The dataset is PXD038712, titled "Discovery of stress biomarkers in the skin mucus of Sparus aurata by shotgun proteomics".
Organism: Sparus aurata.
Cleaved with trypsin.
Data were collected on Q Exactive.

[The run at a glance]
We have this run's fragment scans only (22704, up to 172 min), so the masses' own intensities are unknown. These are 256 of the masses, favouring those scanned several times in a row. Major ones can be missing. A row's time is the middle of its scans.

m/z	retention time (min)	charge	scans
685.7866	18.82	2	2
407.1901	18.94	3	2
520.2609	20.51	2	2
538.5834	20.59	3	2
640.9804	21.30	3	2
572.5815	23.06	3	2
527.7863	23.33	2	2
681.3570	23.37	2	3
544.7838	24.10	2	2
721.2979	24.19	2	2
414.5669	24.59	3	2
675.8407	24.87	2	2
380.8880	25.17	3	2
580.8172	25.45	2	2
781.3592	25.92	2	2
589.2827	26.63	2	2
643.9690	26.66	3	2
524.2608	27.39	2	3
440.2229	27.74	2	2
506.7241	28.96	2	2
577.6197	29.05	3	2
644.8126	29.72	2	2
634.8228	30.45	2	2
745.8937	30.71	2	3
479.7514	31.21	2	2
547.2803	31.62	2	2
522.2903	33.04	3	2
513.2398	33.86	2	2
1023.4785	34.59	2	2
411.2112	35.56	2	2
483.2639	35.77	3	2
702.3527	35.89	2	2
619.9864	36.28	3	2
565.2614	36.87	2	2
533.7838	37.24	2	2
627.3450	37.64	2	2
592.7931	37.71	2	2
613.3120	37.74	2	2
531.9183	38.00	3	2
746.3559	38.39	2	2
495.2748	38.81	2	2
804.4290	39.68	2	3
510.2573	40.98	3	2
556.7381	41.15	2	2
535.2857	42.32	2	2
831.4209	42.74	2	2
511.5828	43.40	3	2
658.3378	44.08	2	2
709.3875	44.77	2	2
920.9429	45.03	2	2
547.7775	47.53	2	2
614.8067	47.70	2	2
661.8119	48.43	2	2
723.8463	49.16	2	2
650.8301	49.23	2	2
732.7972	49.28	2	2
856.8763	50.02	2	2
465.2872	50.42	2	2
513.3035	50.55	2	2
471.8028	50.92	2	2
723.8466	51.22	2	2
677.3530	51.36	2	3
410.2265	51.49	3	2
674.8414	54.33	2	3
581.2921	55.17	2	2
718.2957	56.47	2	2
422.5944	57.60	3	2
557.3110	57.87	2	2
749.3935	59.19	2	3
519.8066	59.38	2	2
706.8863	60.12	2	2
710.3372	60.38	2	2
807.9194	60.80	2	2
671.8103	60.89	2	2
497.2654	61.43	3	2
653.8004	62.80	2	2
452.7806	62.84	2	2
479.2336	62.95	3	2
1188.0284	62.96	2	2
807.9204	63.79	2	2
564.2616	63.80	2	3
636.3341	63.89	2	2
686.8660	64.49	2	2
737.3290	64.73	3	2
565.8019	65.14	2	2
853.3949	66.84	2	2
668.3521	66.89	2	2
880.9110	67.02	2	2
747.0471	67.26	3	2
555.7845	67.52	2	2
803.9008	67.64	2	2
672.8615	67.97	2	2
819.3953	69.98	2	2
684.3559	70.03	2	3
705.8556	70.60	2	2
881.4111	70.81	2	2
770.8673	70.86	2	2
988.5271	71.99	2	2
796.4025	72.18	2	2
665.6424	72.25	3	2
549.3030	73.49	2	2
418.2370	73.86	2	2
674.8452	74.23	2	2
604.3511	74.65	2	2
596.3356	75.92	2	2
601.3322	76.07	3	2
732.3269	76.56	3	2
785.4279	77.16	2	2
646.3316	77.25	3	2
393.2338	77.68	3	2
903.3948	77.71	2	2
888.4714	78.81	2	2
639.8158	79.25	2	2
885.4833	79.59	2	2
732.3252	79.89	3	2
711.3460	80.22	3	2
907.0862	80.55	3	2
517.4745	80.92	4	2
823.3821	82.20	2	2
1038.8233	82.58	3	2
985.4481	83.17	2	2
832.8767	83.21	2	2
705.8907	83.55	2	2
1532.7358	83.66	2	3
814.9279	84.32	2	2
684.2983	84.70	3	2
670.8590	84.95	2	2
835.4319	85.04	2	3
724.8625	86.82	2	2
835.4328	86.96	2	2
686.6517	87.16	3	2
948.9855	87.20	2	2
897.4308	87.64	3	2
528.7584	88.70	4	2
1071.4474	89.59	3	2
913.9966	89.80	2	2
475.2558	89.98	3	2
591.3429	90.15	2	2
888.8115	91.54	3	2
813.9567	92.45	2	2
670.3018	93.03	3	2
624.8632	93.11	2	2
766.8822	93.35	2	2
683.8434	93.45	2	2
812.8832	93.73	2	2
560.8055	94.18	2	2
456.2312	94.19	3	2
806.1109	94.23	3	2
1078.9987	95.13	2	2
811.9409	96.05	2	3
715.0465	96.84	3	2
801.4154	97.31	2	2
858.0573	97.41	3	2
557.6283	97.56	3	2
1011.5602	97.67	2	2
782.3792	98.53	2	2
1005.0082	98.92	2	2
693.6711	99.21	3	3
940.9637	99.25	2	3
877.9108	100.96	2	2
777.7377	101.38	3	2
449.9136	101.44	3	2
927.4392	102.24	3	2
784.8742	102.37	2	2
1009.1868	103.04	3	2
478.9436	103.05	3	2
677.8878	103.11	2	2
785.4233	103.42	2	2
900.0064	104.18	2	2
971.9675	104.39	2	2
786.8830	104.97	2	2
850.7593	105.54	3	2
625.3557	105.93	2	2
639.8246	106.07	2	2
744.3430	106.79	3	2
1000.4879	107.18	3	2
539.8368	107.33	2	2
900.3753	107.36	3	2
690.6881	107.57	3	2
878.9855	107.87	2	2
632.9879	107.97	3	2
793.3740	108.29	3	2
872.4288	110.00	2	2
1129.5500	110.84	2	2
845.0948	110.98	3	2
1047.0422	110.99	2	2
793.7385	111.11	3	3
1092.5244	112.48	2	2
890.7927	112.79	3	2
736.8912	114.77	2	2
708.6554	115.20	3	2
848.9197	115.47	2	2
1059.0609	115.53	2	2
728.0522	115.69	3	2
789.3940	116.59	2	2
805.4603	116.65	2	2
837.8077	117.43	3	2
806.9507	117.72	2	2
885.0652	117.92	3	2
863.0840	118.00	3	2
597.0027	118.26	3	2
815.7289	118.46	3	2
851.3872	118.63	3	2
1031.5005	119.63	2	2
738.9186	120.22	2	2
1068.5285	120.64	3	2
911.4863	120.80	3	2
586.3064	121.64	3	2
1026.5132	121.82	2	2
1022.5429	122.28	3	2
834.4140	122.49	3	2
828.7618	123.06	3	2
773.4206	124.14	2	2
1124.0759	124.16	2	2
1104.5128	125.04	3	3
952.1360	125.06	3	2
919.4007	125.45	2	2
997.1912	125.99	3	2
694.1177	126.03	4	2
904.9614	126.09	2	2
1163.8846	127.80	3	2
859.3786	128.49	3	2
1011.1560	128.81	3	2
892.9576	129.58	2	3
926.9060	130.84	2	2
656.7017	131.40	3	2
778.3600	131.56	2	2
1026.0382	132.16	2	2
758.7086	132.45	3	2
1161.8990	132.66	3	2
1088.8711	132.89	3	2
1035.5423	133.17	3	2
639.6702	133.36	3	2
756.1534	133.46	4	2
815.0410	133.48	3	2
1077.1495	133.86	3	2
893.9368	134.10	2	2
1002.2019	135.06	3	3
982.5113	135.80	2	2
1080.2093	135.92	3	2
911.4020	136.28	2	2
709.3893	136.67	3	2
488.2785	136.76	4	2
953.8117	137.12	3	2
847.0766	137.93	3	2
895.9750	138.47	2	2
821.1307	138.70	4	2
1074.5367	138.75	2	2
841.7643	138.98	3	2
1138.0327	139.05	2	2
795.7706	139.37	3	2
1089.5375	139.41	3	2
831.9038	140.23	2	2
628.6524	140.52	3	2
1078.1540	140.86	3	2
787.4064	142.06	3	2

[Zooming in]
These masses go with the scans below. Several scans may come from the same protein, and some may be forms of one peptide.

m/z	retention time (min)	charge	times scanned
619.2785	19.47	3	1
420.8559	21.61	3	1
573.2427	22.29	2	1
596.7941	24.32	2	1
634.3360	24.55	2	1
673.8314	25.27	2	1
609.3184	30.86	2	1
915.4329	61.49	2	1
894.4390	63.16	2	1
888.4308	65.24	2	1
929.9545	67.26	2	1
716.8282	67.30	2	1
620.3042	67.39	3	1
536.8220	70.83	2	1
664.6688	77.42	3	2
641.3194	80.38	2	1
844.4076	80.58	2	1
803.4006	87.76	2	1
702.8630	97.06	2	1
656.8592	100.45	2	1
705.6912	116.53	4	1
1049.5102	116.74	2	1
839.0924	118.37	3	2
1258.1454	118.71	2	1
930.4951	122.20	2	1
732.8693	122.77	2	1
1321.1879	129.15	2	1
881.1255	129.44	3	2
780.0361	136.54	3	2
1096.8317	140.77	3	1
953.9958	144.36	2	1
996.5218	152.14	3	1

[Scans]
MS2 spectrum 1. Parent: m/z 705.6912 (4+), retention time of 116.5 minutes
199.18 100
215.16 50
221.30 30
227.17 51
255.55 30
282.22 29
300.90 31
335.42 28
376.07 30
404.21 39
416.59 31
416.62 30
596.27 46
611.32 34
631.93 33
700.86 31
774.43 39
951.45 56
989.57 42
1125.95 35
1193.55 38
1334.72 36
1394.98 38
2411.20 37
Interpretation: none found

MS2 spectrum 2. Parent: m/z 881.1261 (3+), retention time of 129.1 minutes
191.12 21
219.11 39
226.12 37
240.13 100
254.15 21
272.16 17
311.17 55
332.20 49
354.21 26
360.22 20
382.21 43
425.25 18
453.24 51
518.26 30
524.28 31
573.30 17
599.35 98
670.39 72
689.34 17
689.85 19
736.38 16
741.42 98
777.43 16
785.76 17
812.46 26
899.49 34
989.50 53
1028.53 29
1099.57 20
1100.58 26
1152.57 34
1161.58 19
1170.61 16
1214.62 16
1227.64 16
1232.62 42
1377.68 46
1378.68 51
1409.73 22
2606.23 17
Interpretation: AFLADPSAFAVAAPAAAAESAAAPAAAAAK
Reliability: strong, 90%
Protein: 60S acidic ribosomal protein P0 (RPLP0, A0A671TJZ8)
Ion assignments: 360.22 y4, 599.35 y7, 670.39 y8, 741.42 y9, 812.46 y10, 899.49 y11, 1028.53 y12, 1099.57 y13, 1170.61 y14, 1409.73 y17, 219.11 b2, 332.20 b3, 518.26 b5, 1161.58 b12, 1232.62 b13, 272.16 y3-17, 1214.62 b13-18, 191.12 a2, 240.13 int AAP, 311.17 int AAPA, 382.21 int PAAAA, 453.24 int PAAAAA, 573.30 int PSAFAV, 1100.58 y13 13C

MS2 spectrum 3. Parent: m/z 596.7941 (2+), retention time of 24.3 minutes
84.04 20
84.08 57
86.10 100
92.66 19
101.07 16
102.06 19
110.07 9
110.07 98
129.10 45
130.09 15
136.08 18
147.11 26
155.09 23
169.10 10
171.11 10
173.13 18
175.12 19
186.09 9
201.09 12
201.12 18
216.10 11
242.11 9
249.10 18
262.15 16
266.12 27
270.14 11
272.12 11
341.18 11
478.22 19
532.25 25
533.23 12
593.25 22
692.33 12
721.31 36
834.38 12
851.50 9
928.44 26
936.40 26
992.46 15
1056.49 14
Interpretation: LSSALQDSESR
Reliability: very strong, 99%
Protein: peptidylprolyl isomerase (FKBP15, A0A671YV90)
Ion assignments: 175.12 y1, 262.15 y2, 478.22 y4, 593.25 y5, 721.31 y6, 992.46 y9, 201.12 b2, 270.14 b3-18, 341.18 b4-18, 173.13 a2, 84.04 imm(E-18), 86.10 imm(L/I), 101.07 imm(Q), 102.06 imm(E)

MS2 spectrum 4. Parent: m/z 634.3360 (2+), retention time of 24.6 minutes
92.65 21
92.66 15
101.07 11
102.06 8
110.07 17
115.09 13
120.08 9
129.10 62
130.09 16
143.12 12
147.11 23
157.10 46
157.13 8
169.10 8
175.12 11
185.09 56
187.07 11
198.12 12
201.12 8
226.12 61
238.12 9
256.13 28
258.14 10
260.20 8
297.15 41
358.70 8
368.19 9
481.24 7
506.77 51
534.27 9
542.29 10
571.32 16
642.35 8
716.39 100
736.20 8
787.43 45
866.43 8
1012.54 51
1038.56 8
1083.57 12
Interpretation: SPAPQAPGGSSALK
Reliability: strong, 90%
Protein: Coiled-coil and C2 domain-containing protein 1B (CC2D1A, A0A671TIV2)
Ion assignments: 147.11 y1, 260.20 y2, 716.39 y8, 358.70 y8^2, 787.43 y9, 1012.54 y11, 506.77 y11^2, 1083.57 y12, 542.29 y12^2, 185.09 b2, 256.13 b3, 481.24 b5, 129.10 y1-18, 130.09 y1-17, 238.12 b3-18, 534.27 b6-18, 157.10 a2, 169.10 int PA, 198.12 int PQ-28, 226.12 int PQ, 297.15 int APQ, 368.19 int APQA, 101.07 imm(Q)

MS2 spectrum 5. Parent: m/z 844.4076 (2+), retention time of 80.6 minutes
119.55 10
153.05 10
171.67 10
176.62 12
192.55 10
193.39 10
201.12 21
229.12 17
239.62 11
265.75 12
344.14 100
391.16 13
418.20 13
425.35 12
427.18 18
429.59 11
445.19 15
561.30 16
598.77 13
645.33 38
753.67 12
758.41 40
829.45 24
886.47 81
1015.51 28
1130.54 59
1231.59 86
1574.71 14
Interpretation: IDDLTDEGALNINER
Reliability: very strong, 99%
Protein: SEC24 homolog A, COPII coat complex component (SEC24A, A0A671Y534)
Ion assignments: 418.20 y3, 645.33 y5, 758.41 y6, 829.45 y7, 886.47 y8, 1015.51 y9, 1130.54 y10, 1231.59 y11, 1574.71 y14, 229.12 b2, 344.14 b3, 201.12 a2, 445.19 int DDLT

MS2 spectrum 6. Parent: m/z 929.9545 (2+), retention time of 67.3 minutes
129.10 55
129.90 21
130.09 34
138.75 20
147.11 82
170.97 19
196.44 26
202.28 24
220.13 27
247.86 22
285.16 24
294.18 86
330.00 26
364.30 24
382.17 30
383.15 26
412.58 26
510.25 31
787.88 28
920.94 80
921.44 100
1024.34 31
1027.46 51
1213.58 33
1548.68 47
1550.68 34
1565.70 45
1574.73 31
Interpretation: QGVDYIRPYQESEFK
Reliability: strong, 90%
Protein: Proteasome subunit beta (LOC115579010, A0A671XE49)
Ion assignments: 147.11 y1, 294.18 y2, 510.25 y4, 1027.46 y8, 1574.73 y12, 787.88 y12^2, 285.16 b3, 1565.70 b13, 129.10 y1-18, 130.09 y1-17, 382.17 b4-18, 383.15 b4-17, 1548.68 b13-17, 920.94 p-18^2, 921.44 p-17^2

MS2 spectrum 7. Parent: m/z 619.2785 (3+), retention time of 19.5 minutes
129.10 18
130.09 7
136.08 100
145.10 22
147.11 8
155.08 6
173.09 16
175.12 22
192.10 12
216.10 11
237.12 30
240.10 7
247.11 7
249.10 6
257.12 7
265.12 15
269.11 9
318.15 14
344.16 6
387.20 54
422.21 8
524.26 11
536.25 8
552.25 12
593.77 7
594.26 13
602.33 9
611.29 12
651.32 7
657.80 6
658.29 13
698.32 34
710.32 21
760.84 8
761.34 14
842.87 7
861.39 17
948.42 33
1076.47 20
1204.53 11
Interpretation: ATYTSQQQSYSSHPDR
Reliability: very strong, 99%
Protein: a variant or close relative of Tripartite motif-containing protein 16-like (A0A671VRY4)
Ion assignments: 175.12 y1, 387.20 y3, 524.26 y4, 611.29 y5, 698.32 y6, 861.39 y7, 948.42 y8, 1076.47 y9, 1204.53 y10, 710.32 y12^2, 760.84 y13^2, 173.09 b2, 594.26 y5-17, 593.77 y10-18^2, 657.80 y11-18^2, 658.29 y11-17^2, 155.08 b2-18, 318.15 b3-18, 145.10 a2, 216.10 int SQ, 237.12 int TY-28, 247.11 int TY-18, 257.12 int QQ, 265.12 int TY, 344.16 int SQQ, 136.08 imm(Y), 761.34 y13^2 13C

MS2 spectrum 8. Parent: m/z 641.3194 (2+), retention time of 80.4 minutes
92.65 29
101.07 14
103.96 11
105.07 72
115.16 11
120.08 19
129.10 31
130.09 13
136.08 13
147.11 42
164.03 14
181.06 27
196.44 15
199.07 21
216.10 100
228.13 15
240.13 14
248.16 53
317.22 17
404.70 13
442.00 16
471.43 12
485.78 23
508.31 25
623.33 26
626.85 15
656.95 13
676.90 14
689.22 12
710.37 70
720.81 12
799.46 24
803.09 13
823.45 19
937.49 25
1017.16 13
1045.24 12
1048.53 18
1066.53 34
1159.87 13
Interpretation: SQENISDFLTK
Reliability: very strong, 99%
Protein: non-specific serine/threonine protein kinase (VRK1, A0A671XG79)
Ion assignments: 147.11 y1, 248.16 y2, 508.31 y4, 623.33 y5, 710.37 y6, 823.45 y7, 937.49 y8, 1066.53 y9, 216.10 b2, 129.10 y1-18, 130.09 y1-17, 1048.53 y9-18, 199.07 b2-17, 228.13 int NI, 101.07 imm(Q), 120.08 imm(F)

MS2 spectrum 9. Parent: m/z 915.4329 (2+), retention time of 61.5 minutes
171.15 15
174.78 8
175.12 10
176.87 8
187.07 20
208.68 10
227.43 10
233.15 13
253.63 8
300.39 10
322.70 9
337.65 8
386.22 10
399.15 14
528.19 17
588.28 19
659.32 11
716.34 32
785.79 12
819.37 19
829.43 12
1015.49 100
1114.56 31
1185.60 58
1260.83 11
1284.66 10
Interpretation: ETGEEVAVGELGAGGGGAGGR
Reliability: strong, 90%
Protein: Bromodomain containing 3 (BRD3, A0A671TN89)
Ion assignments: 175.12 y1, 588.28 y8, 659.32 y9, 716.34 y10, 829.43 y11, 1015.49 y13, 1114.56 y14, 1185.60 y15, 1284.66 y16, 399.15 b4-18, 528.19 b5-18, 187.07 int GE

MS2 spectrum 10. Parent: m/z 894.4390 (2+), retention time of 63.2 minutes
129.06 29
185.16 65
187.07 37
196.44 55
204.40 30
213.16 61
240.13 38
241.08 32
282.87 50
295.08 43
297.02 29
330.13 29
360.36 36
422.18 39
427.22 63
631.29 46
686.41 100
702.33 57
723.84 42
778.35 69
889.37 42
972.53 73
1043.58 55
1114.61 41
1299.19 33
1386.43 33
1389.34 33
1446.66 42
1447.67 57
Interpretation: LVEPSENLQENIC(cam)SR
Reliability: strong, 90%
Protein: a variant or close relative of Tripartite motif-containing protein 16-like (A0A671VRY4)
Ion assignments: 422.18 y3, 778.35 y6, 1446.66 y12, 723.84 y12^2, 213.16 b2, 889.37 y7-17, 185.16 a2, 1447.67 y12 13C

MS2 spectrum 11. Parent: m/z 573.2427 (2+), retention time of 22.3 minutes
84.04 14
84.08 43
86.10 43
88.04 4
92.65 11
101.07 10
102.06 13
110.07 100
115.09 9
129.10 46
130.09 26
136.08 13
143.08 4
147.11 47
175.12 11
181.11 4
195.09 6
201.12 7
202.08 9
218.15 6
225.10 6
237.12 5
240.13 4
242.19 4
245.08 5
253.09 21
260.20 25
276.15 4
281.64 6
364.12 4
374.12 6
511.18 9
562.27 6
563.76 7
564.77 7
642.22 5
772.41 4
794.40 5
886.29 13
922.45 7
Interpretation: HDEEMEDLK
Reliability: very strong, 99%
Protein: Uncharacterized LOC115582431 (LOC115582431, A0A671USS1)
Ion assignments: 147.11 y1, 260.20 y2, 253.09 b2, 511.18 b4, 642.22 b5, 886.29 b7, 129.10 y1-18, 130.09 y1-17, 242.19 y2-18, 364.12 b3-18, 225.10 a2, 245.08 int DE, 374.12 int DEE, 84.04 imm(E-18), 84.08 imm(K-17), 86.10 imm(L/I), 88.04 imm(D), 102.06 imm(E), 110.07 imm(H)

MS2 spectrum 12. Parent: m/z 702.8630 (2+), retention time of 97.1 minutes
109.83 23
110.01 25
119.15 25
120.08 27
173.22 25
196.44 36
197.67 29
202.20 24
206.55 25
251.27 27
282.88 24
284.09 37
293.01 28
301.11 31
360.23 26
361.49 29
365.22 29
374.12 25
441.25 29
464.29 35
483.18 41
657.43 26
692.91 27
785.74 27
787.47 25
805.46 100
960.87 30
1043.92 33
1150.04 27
Interpretation: EAGQDVPMIVFAK
Reliability: strong, 90%
Protein: Uroporphyrinogen decarboxylase (UROD, A0A671WWX7)
Ion assignments: 365.22 y3, 464.29 y4, 805.46 y7, 483.18 b5-18, 301.11 int GQD, 360.23 int IVF, 441.25 int VPMI, 120.08 imm(F)

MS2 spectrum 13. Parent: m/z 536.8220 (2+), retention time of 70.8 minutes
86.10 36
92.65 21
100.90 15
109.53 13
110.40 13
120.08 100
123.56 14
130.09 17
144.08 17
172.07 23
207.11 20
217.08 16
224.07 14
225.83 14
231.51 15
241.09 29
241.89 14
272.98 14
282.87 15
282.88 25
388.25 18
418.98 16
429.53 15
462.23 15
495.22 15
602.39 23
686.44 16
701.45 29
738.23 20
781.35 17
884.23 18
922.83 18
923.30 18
Interpretation: TAAAGVLTGLAK
Reliability: strong, 90%
Protein: Transmembrane protein 200A (TMEM200A, A0A671Y4T5)
Ion assignments: 388.25 y4, 602.39 y6, 701.45 y7, 130.09 y1-17, 86.10 imm(L/I)

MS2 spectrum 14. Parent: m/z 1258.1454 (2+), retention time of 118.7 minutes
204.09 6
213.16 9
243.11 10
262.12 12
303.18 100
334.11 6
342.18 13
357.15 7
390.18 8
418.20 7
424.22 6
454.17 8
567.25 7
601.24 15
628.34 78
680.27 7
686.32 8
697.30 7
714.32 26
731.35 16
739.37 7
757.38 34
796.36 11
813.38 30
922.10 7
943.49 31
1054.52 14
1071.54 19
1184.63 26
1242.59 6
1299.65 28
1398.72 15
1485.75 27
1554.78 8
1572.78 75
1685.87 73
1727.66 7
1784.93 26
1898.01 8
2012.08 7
Interpretation: FNQNNLVISSVDIQSVEPIDQR
Reliability: very strong, 99%
Protein: Major vault protein (MVP, A0A671WGR6)
Ion assignments: 303.18 y2, 418.20 y3, 628.34 y5, 757.38 y6, 1071.54 y9, 1184.63 y10, 1299.65 y11, 1398.72 y12, 1485.75 y13, 1685.87 y15, 1784.93 y16, 1898.01 y17, 262.12 b2, 390.18 b3, 731.35 b6, 739.37 y6-18, 1054.52 y9-17, 601.24 b5-17, 714.32 b6-17, 813.38 b7-17, 1554.78 b14-18, 213.16 int LV, 243.11 int NQ, 342.18 int NNL, 357.15 int NQN

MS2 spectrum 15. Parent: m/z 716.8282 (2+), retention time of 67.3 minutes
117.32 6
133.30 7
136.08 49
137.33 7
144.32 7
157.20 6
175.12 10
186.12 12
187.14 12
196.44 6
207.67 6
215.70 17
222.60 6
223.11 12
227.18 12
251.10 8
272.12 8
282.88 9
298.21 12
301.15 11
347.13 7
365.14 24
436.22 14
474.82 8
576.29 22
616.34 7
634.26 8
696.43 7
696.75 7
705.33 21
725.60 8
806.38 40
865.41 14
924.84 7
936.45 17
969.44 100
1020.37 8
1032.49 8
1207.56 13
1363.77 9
Interpretation: YSNVYTEWSQR
Reliability: very strong, 99%
Protein: Acylamino-acid-releasing enzyme (apeh, A0A671UZN5)
Ion assignments: 175.12 y1, 576.29 y4, 705.33 y5, 806.38 y6, 969.44 y7, 251.10 b2, 365.14 b3, 347.13 b3-18, 223.11 a2, 301.15 int SNV, 136.08 imm(Y)
Probable second peptide in the scan: LLAAEAAAVGYNDR [z=2] - 227.18 b2, 298.21 b3, 865.41 y8, 936.45 y9, 1207.56 y12

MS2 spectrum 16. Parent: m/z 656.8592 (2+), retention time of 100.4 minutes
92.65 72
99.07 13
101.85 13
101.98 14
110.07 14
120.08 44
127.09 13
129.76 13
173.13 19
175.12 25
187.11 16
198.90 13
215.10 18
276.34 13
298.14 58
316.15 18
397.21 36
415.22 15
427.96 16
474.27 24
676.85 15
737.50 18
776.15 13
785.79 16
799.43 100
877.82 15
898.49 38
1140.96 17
Interpretation: DVTVVPIDIADR
Reliability: very strong, 99%
Protein: Phosphatidylinositol transfer protein beta isoform (LOC115582027, A0A671YA58)
Ion assignments: 175.12 y1, 474.27 y4, 799.43 y7, 898.49 y8, 215.10 b2, 316.15 b3, 415.22 b4, 298.14 b3-18, 397.21 b4-18, 187.11 a2

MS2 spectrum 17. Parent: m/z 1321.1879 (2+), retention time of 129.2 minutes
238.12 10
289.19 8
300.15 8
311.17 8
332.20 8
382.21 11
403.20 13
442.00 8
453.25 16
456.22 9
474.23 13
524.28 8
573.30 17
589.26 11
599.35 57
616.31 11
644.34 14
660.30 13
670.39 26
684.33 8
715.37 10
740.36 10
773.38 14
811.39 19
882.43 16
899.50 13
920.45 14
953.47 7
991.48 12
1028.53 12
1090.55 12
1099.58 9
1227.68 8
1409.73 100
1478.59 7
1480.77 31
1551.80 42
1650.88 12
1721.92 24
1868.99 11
Same neutral mass as scan 2, at another charge and at about the same time. The peaks in common include that scan's b3, y7, y8, y11, y12, y13 and y17.
Interpretation: AFLADPSAFAVAAPAAAAESAAAPAAAAAK
Reliability: strong, 90%
Protein: 60S acidic ribosomal protein P0 (RPLP0, A0A671TJZ8)
Ion assignments: 289.19 y3, 599.35 y7, 670.39 y8, 899.50 y11, 1028.53 y12, 1099.58 y13, 1409.73 y17, 1480.77 y18, 1551.80 y19, 1650.88 y20, 1721.92 y21, 1868.99 y22, 332.20 b3, 773.38 b8, 920.45 b9, 991.48 b10, 1090.55 b11, 684.33 b7-18, 300.15 int LAD, 311.17 int AAPA, 382.21 int PAAAA, 403.20 int PSAF, 453.25 int PAAAAA, 474.23 int PSAFA, 573.30 int PSAFAV

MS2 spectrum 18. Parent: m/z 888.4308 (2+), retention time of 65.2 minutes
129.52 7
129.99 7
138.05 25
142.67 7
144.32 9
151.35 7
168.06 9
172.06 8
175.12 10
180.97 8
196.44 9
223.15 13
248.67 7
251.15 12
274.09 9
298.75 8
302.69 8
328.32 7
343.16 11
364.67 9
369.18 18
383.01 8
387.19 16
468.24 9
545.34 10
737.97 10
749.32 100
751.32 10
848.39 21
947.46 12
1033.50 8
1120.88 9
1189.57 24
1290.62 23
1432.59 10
Interpretation: DGITVTNQVVPESC(cam)TR
Reliability: strong, 90%
Protein: peptidylprolyl isomerase (FKBP9, A0A671TH76)
Ion assignments: 175.12 y1, 749.32 y6, 848.39 y7, 947.46 y8, 1189.57 y10, 1290.62 y11, 387.19 b4, 369.18 b4-18, 468.24 b5-18

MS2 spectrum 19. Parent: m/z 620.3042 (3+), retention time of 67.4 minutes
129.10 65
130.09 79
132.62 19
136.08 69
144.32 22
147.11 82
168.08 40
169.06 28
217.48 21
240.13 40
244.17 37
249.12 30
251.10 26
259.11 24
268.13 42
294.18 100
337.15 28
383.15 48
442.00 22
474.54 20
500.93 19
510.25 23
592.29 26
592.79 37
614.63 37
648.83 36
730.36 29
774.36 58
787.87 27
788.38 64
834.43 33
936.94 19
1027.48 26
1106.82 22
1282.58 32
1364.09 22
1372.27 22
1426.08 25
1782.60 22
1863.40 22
The same neutral mass as scan 6, at another charge and at about the same time. Shared peaks include scan 6's y1, y2, y4, y8 and y12^2.
Interpretation: QGVDYIRPYQESEFK
Reliability: very strong, 99%
Protein: Proteasome subunit beta (LOC115579010, A0A671XE49)
Ion assignments: 147.11 y1, 294.18 y2, 510.25 y4, 1027.48 y8, 592.29 y9^2, 648.83 y10^2, 730.36 y11^2, 787.87 y12^2, 129.10 y1-18, 130.09 y1-17, 168.08 b2-18, 169.06 b2-17, 268.13 b3-17, 383.15 b4-17, 774.36 b13-18^2, 614.63 p-17^3, 136.08 imm(Y), 592.79 y9^2 13C

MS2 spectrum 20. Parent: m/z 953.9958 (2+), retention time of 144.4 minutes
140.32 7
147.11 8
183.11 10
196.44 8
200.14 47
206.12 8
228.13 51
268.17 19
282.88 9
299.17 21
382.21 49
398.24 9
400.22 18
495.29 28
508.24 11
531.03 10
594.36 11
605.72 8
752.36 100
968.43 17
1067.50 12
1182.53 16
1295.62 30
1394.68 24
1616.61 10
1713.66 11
Interpretation: unknown

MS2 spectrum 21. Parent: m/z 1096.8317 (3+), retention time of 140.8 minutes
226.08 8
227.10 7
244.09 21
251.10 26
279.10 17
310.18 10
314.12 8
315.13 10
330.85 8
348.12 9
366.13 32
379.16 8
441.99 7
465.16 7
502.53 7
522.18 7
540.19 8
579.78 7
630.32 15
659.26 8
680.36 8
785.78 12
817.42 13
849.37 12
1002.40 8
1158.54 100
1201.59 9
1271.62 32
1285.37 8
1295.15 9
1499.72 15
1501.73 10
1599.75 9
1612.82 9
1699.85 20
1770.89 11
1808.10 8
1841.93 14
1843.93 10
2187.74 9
Interpretation: SSSYDYDALDQAMAASIEVLPEDHQELYK
Reliability: strong, 90%
Protein: Apoptotic protease-activating factor 1 (APAF1, A0A671VQ00)
Ion assignments: 310.18 y2, 680.36 y5, 817.42 y6, 1158.54 y9, 579.78 y9^2, 1271.62 y10, 1612.82 y13, 1699.85 y14, 1770.89 y15, 1841.93 y16, 540.19 b5, 1002.40 b9, 244.09 b3-18, 522.18 b5-18, 227.10 int PE, 251.10 int SY, 279.10 int YD, 315.13 int DQA, 348.12 int SYD-18, 366.13 int SYD, 465.16 int DYDA

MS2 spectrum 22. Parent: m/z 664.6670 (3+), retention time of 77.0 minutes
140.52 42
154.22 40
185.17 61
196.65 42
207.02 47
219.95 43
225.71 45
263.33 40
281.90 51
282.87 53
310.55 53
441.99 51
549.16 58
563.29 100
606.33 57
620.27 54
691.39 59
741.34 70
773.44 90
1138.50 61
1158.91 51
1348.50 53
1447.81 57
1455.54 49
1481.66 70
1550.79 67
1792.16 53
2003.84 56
Interpretation: VLQGILETGDC(cam)DKPSGFR
Reliability: strong, 90%
Protein: PDZ and LIM domain 1 (elfin) (PDLIM1, A0A671XU00)
Ion assignments: 563.29 y5, 691.39 y6, 1138.50 y10, 620.27 y11^2, 1481.66 y13, 741.34 y13^2, 185.17 a2

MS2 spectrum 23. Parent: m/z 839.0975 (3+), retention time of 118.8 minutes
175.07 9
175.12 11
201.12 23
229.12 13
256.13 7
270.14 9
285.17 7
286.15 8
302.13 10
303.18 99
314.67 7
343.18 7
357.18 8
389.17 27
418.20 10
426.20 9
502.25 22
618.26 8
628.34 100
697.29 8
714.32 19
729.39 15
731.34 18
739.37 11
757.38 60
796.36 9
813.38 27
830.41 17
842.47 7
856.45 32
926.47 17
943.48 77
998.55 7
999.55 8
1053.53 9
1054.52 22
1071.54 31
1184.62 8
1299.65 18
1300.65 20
Same neutral mass as scan 14, at another charge and at about the same time. Recurring here: scan 14's b6, y2, y3, y5, y6, y9, y10 and y11.
Interpretation: FNQNNLVISSVDIQSVEPIDQR
Reliability: very strong, 99%
Protein: Major vault protein (MVP, A0A671WGR6)
Ion assignments: 175.12 y1, 303.18 y2, 418.20 y3, 628.34 y5, 314.67 y5^2, 757.38 y6, 856.45 y7, 1071.54 y9, 1184.62 y10, 1299.65 y11, 618.26 b5, 731.34 b6, 830.41 b7, 285.17 y2-18, 286.15 y2-17, 739.37 y6-18, 1053.53 y9-18, 714.32 b6-17, 813.38 b7-17, 926.47 b8-17, 175.07 int SS, 201.12 int IS, 229.12 int DI, 302.13 int SVD, 357.18 int DIQ, 389.17 int SSVD, 1300.65 y11 13C

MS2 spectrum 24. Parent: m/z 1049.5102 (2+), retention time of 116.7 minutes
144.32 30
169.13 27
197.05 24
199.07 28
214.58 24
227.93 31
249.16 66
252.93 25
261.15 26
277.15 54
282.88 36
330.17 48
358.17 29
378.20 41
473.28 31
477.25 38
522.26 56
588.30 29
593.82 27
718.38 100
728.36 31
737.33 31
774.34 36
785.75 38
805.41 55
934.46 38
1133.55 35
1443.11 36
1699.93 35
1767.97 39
Interpretation: LYTLDVMEAQESPVFNNK
Reliability: strong, 90%
Protein: Vacuolar protein-sorting-associated protein 25 (VPS25, A0A671YDV4)
Ion assignments: 261.15 y2, 522.26 y4, 718.38 y6, 805.41 y7, 934.46 y8, 1133.55 y10, 277.15 b2, 378.20 b3, 358.17 y3-17, 473.28 b4-18, 588.30 b5-18, 249.16 a2, 330.17 int TLD

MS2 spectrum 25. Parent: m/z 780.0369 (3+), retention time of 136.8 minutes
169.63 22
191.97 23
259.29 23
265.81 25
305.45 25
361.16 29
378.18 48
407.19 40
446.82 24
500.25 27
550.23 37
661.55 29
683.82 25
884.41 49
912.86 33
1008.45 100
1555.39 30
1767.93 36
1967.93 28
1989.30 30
Interpretation: TPANSAEAAALFSVPDFVGDAC(cam)K
Reliability: weak, 60%
Protein: Major vault protein (MVP, A0A671WGR6), if the peptide is right
Ion assignments: 378.18 y3, 550.23 y5, 1008.45 y9, 884.41 b10, 361.16 y3-17

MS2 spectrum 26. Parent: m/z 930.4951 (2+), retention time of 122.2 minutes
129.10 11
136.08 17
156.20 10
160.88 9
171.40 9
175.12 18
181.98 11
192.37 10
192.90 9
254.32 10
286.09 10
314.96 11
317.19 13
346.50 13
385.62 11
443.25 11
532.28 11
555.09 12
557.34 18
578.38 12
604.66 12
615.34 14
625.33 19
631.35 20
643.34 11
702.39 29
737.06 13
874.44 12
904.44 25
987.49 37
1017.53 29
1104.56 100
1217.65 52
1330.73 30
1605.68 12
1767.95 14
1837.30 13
Interpretation: TGLGGGSLLSLSDAVSQAAR
Reliability: very strong, 99%
Protein: BCL2-associated athanogene 6 (BAG6, A0A671W2E7)
Ion assignments: 175.12 y1, 317.19 y3, 532.28 y5, 631.35 y6, 702.39 y7, 904.44 y9, 1017.53 y10, 1104.56 y11, 1217.65 y12, 1330.73 y13, 643.34 b8, 625.33 b8-18, 615.34 a8

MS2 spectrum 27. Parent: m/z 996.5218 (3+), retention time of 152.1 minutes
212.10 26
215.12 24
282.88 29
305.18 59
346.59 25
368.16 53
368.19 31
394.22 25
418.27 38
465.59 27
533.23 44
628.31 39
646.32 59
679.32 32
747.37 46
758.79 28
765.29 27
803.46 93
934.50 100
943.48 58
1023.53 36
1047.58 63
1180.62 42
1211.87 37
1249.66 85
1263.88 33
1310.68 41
Interpretation: EQAGFITPVPGGVGPMTVAMLMANTVLSAK
Reliability: strong, 90%
Protein: C-1-tetrahydrofolate synthase, cytoplasmic (MTHFD1, A0A671XDP8)
Ion assignments: 305.18 y3, 418.27 y4, 803.46 y8, 934.50 y9, 1047.58 y10, 1249.66 y12, 533.23 b5, 646.32 b6, 747.37 b7, 943.48 b9, 1310.68 b14, 368.16 b4-18, 628.31 b6-18, 212.10 int PGG, 368.19 int PGGVG

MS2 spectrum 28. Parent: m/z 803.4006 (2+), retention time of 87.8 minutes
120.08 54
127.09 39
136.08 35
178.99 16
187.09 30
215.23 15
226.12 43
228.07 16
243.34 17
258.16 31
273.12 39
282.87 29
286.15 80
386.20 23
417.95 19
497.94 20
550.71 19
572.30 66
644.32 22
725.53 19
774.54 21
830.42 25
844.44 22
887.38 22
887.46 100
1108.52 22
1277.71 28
Interpretation: SGQLFADPAFPAEQK
Reliability: strong, 90%
Protein: Calpain 12 (capn12, A0A671VZW4)
Ion assignments: 572.30 y5, 887.46 y8, 273.12 b3, 386.20 b4, 120.08 imm(F)

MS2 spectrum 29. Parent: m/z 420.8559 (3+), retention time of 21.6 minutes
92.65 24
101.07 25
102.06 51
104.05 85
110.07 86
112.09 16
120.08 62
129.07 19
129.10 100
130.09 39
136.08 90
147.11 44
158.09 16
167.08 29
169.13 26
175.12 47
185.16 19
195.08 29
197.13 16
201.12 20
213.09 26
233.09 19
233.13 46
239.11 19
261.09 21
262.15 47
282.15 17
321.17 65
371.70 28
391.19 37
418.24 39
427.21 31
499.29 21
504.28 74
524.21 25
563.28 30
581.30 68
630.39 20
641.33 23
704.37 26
Interpretation: EEMETHLESR
Reliability: very strong, 99%
Protein: A kinase (PRKA) anchor protein 8-like (akap8l, A0A671TD72)
Ion assignments: 175.12 y1, 262.15 y2, 391.19 y3, 504.28 y4, 641.33 y5, 321.17 y5^2, 371.70 y6^2, 158.09 y1-17, 427.21 y7-18^2, 102.06 a1, 104.05 imm(M), 110.07 imm(H), 112.09 imm(R-17)

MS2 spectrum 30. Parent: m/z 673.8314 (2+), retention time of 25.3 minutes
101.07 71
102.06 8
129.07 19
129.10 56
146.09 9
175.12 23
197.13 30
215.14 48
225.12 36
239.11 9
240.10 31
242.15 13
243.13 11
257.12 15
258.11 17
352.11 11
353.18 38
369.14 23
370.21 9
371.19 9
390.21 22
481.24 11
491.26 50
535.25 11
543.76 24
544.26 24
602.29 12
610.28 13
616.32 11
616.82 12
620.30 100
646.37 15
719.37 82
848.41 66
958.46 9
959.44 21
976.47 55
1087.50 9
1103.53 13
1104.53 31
Interpretation: ELQQEVETTNR
Reliability: very strong, 99%
Protein: a variant or close relative of Tripartite motif-containing protein 16-like (A0A671VRY4)
Ion assignments: 175.12 y1, 390.21 y3, 491.26 y4, 620.30 y5, 719.37 y6, 848.41 y7, 976.47 y8, 1104.53 y9, 243.13 b2, 371.19 b3, 602.29 y5-18, 958.46 y8-18, 959.44 y8-17, 1087.50 y9-17, 543.76 y9-18^2, 225.12 b2-18, 353.18 b3-18, 481.24 b4-18, 610.28 b5-18, 102.06 a1, 215.14 a2, 240.10 int QE-18, 242.15 int LQ, 257.12 int QQ, 258.11 int QE, 370.21 int LQQ, 101.07 imm(Q), 544.26 y9-18^2 13C

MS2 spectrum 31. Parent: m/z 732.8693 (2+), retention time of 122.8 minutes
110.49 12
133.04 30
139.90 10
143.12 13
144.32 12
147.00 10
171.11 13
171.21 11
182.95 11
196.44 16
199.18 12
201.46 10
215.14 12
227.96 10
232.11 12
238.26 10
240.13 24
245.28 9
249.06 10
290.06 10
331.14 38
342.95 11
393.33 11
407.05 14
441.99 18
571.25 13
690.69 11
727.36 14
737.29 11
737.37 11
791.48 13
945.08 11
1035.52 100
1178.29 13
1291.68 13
Interpretation: AVC(cam)VPWSTELFR
Reliability: strong, 90%
Protein: trypsin (LOC115589972, A0A671UGD5)
Ion assignments: 1035.52 y8, 171.11 b2, 331.14 b3, 143.12 a2, 133.04 imm(C(cam))

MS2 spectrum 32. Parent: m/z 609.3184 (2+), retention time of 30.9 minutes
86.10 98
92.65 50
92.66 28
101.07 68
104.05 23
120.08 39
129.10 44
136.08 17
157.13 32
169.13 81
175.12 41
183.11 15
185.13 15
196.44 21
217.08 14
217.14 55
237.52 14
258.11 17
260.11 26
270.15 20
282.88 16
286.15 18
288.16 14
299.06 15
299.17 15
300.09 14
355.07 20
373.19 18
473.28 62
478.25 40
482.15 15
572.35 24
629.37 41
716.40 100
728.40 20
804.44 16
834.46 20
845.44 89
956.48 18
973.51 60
Interpretation: LMQESGVAVQR
Reliability: very strong, 99%
Protein: Succinate--CoA ligase [GDP-forming] subunit beta, mitochondrial (SUCLG2, A0A671V0Y0)
Ion assignments: 175.12 y1, 473.28 y4, 572.35 y5, 629.37 y6, 716.40 y7, 845.44 y8, 973.51 y9, 373.19 b3, 286.15 y2-17, 956.48 y9-17, 478.25 y9-18^2, 217.14 a2, 217.08 int ES, 258.11 int QE, 260.11 int MQ, 299.17 int AVQ, 86.10 imm(L/I), 101.07 imm(Q), 104.05 imm(M)

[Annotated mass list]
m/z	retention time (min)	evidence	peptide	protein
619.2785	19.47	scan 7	ATYTSQQQSYSSHPDR	a variant or close relative of Tripartite motif-containing protein 16-like (A0A671VRY4)
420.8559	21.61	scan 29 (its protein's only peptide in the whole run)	EEMETHLESR	akap8l (rests on one peptide)
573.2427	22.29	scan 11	HDEEMEDLK	Uncharacterized LOC115582431 (A0A671USS1)
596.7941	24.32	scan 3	LSSALQDSESR	FKBP15
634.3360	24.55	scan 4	SPAPQAPGGSSALK	CC2D1A
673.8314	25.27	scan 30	ELQQEVETTNR	a variant or close relative of Tripartite motif-containing protein 16-like (A0A671VRY4)
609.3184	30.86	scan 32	LMQESGVAVQR	SUCLG2
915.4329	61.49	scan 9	ETGEEVAVGELGAGGGGAGGR	BRD3
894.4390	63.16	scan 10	LVEPSENLQENIC(cam)SR	a variant or close relative of Tripartite motif-containing protein 16-like (A0A671VRY4)
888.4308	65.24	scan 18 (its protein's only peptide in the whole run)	DGITVTNQVVPESC(cam)TR	FKBP9 (rests on one peptide)
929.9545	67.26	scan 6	QGVDYIRPYQESEFK	Proteasome subunit beta (A0A671XE49)
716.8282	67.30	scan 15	YSNVYTEWSQR	apeh
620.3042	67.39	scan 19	QGVDYIRPYQESEFK	Proteasome subunit beta (A0A671XE49)
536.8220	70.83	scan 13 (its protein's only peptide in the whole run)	TAAAGVLTGLAK	TMEM200A (rests on one peptide)
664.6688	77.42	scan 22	VLQGILETGDC(cam)DKPSGFR	PDLIM1
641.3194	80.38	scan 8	SQENISDFLTK	VRK1
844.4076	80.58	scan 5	IDDLTDEGALNINER	SEC24A
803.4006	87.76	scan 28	SGQLFADPAFPAEQK	capn12
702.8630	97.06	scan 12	EAGQDVPMIVFAK	UROD
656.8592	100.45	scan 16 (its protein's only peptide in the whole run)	DVTVVPIDIADR	Phosphatidylinositol transfer protein beta isoform (A0A671YA58) (rests on one peptide)
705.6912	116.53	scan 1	unassigned	-
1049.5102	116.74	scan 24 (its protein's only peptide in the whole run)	LYTLDVMEAQESPVFNNK	VPS25 (rests on one peptide)
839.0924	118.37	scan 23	FNQNNLVISSVDIQSVEPIDQR	MVP
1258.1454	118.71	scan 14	FNQNNLVISSVDIQSVEPIDQR	MVP
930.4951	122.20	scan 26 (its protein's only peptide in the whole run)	TGLGGGSLLSLSDAVSQAAR	BAG6 (rests on one peptide)
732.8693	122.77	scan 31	AVC(cam)VPWSTELFR	trypsin (A0A671UGD5)
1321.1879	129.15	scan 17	AFLADPSAFAVAAPAAAAESAAAPAAAAAK	RPLP0
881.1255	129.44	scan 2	AFLADPSAFAVAAPAAAAESAAAPAAAAAK	RPLP0
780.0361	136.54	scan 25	TPANSAEAAALFSVPDFVGDAC(cam)K (uncertain)	MVP, if the peptide is right
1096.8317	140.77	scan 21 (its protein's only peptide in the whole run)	SSSYDYDALDQAMAASIEVLPEDHQELYK	APAF1 (rests on one peptide)
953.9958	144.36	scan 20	unassigned	-
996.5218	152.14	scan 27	EQAGFITPVPGGVGPMTVAMLMANTVLSAK	MTHFD1

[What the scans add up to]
- Scans 7, 10 and 30: 3 peptides of Tripartite motif-containing protein 16-like (A0A671VRY4) or of its close relatives.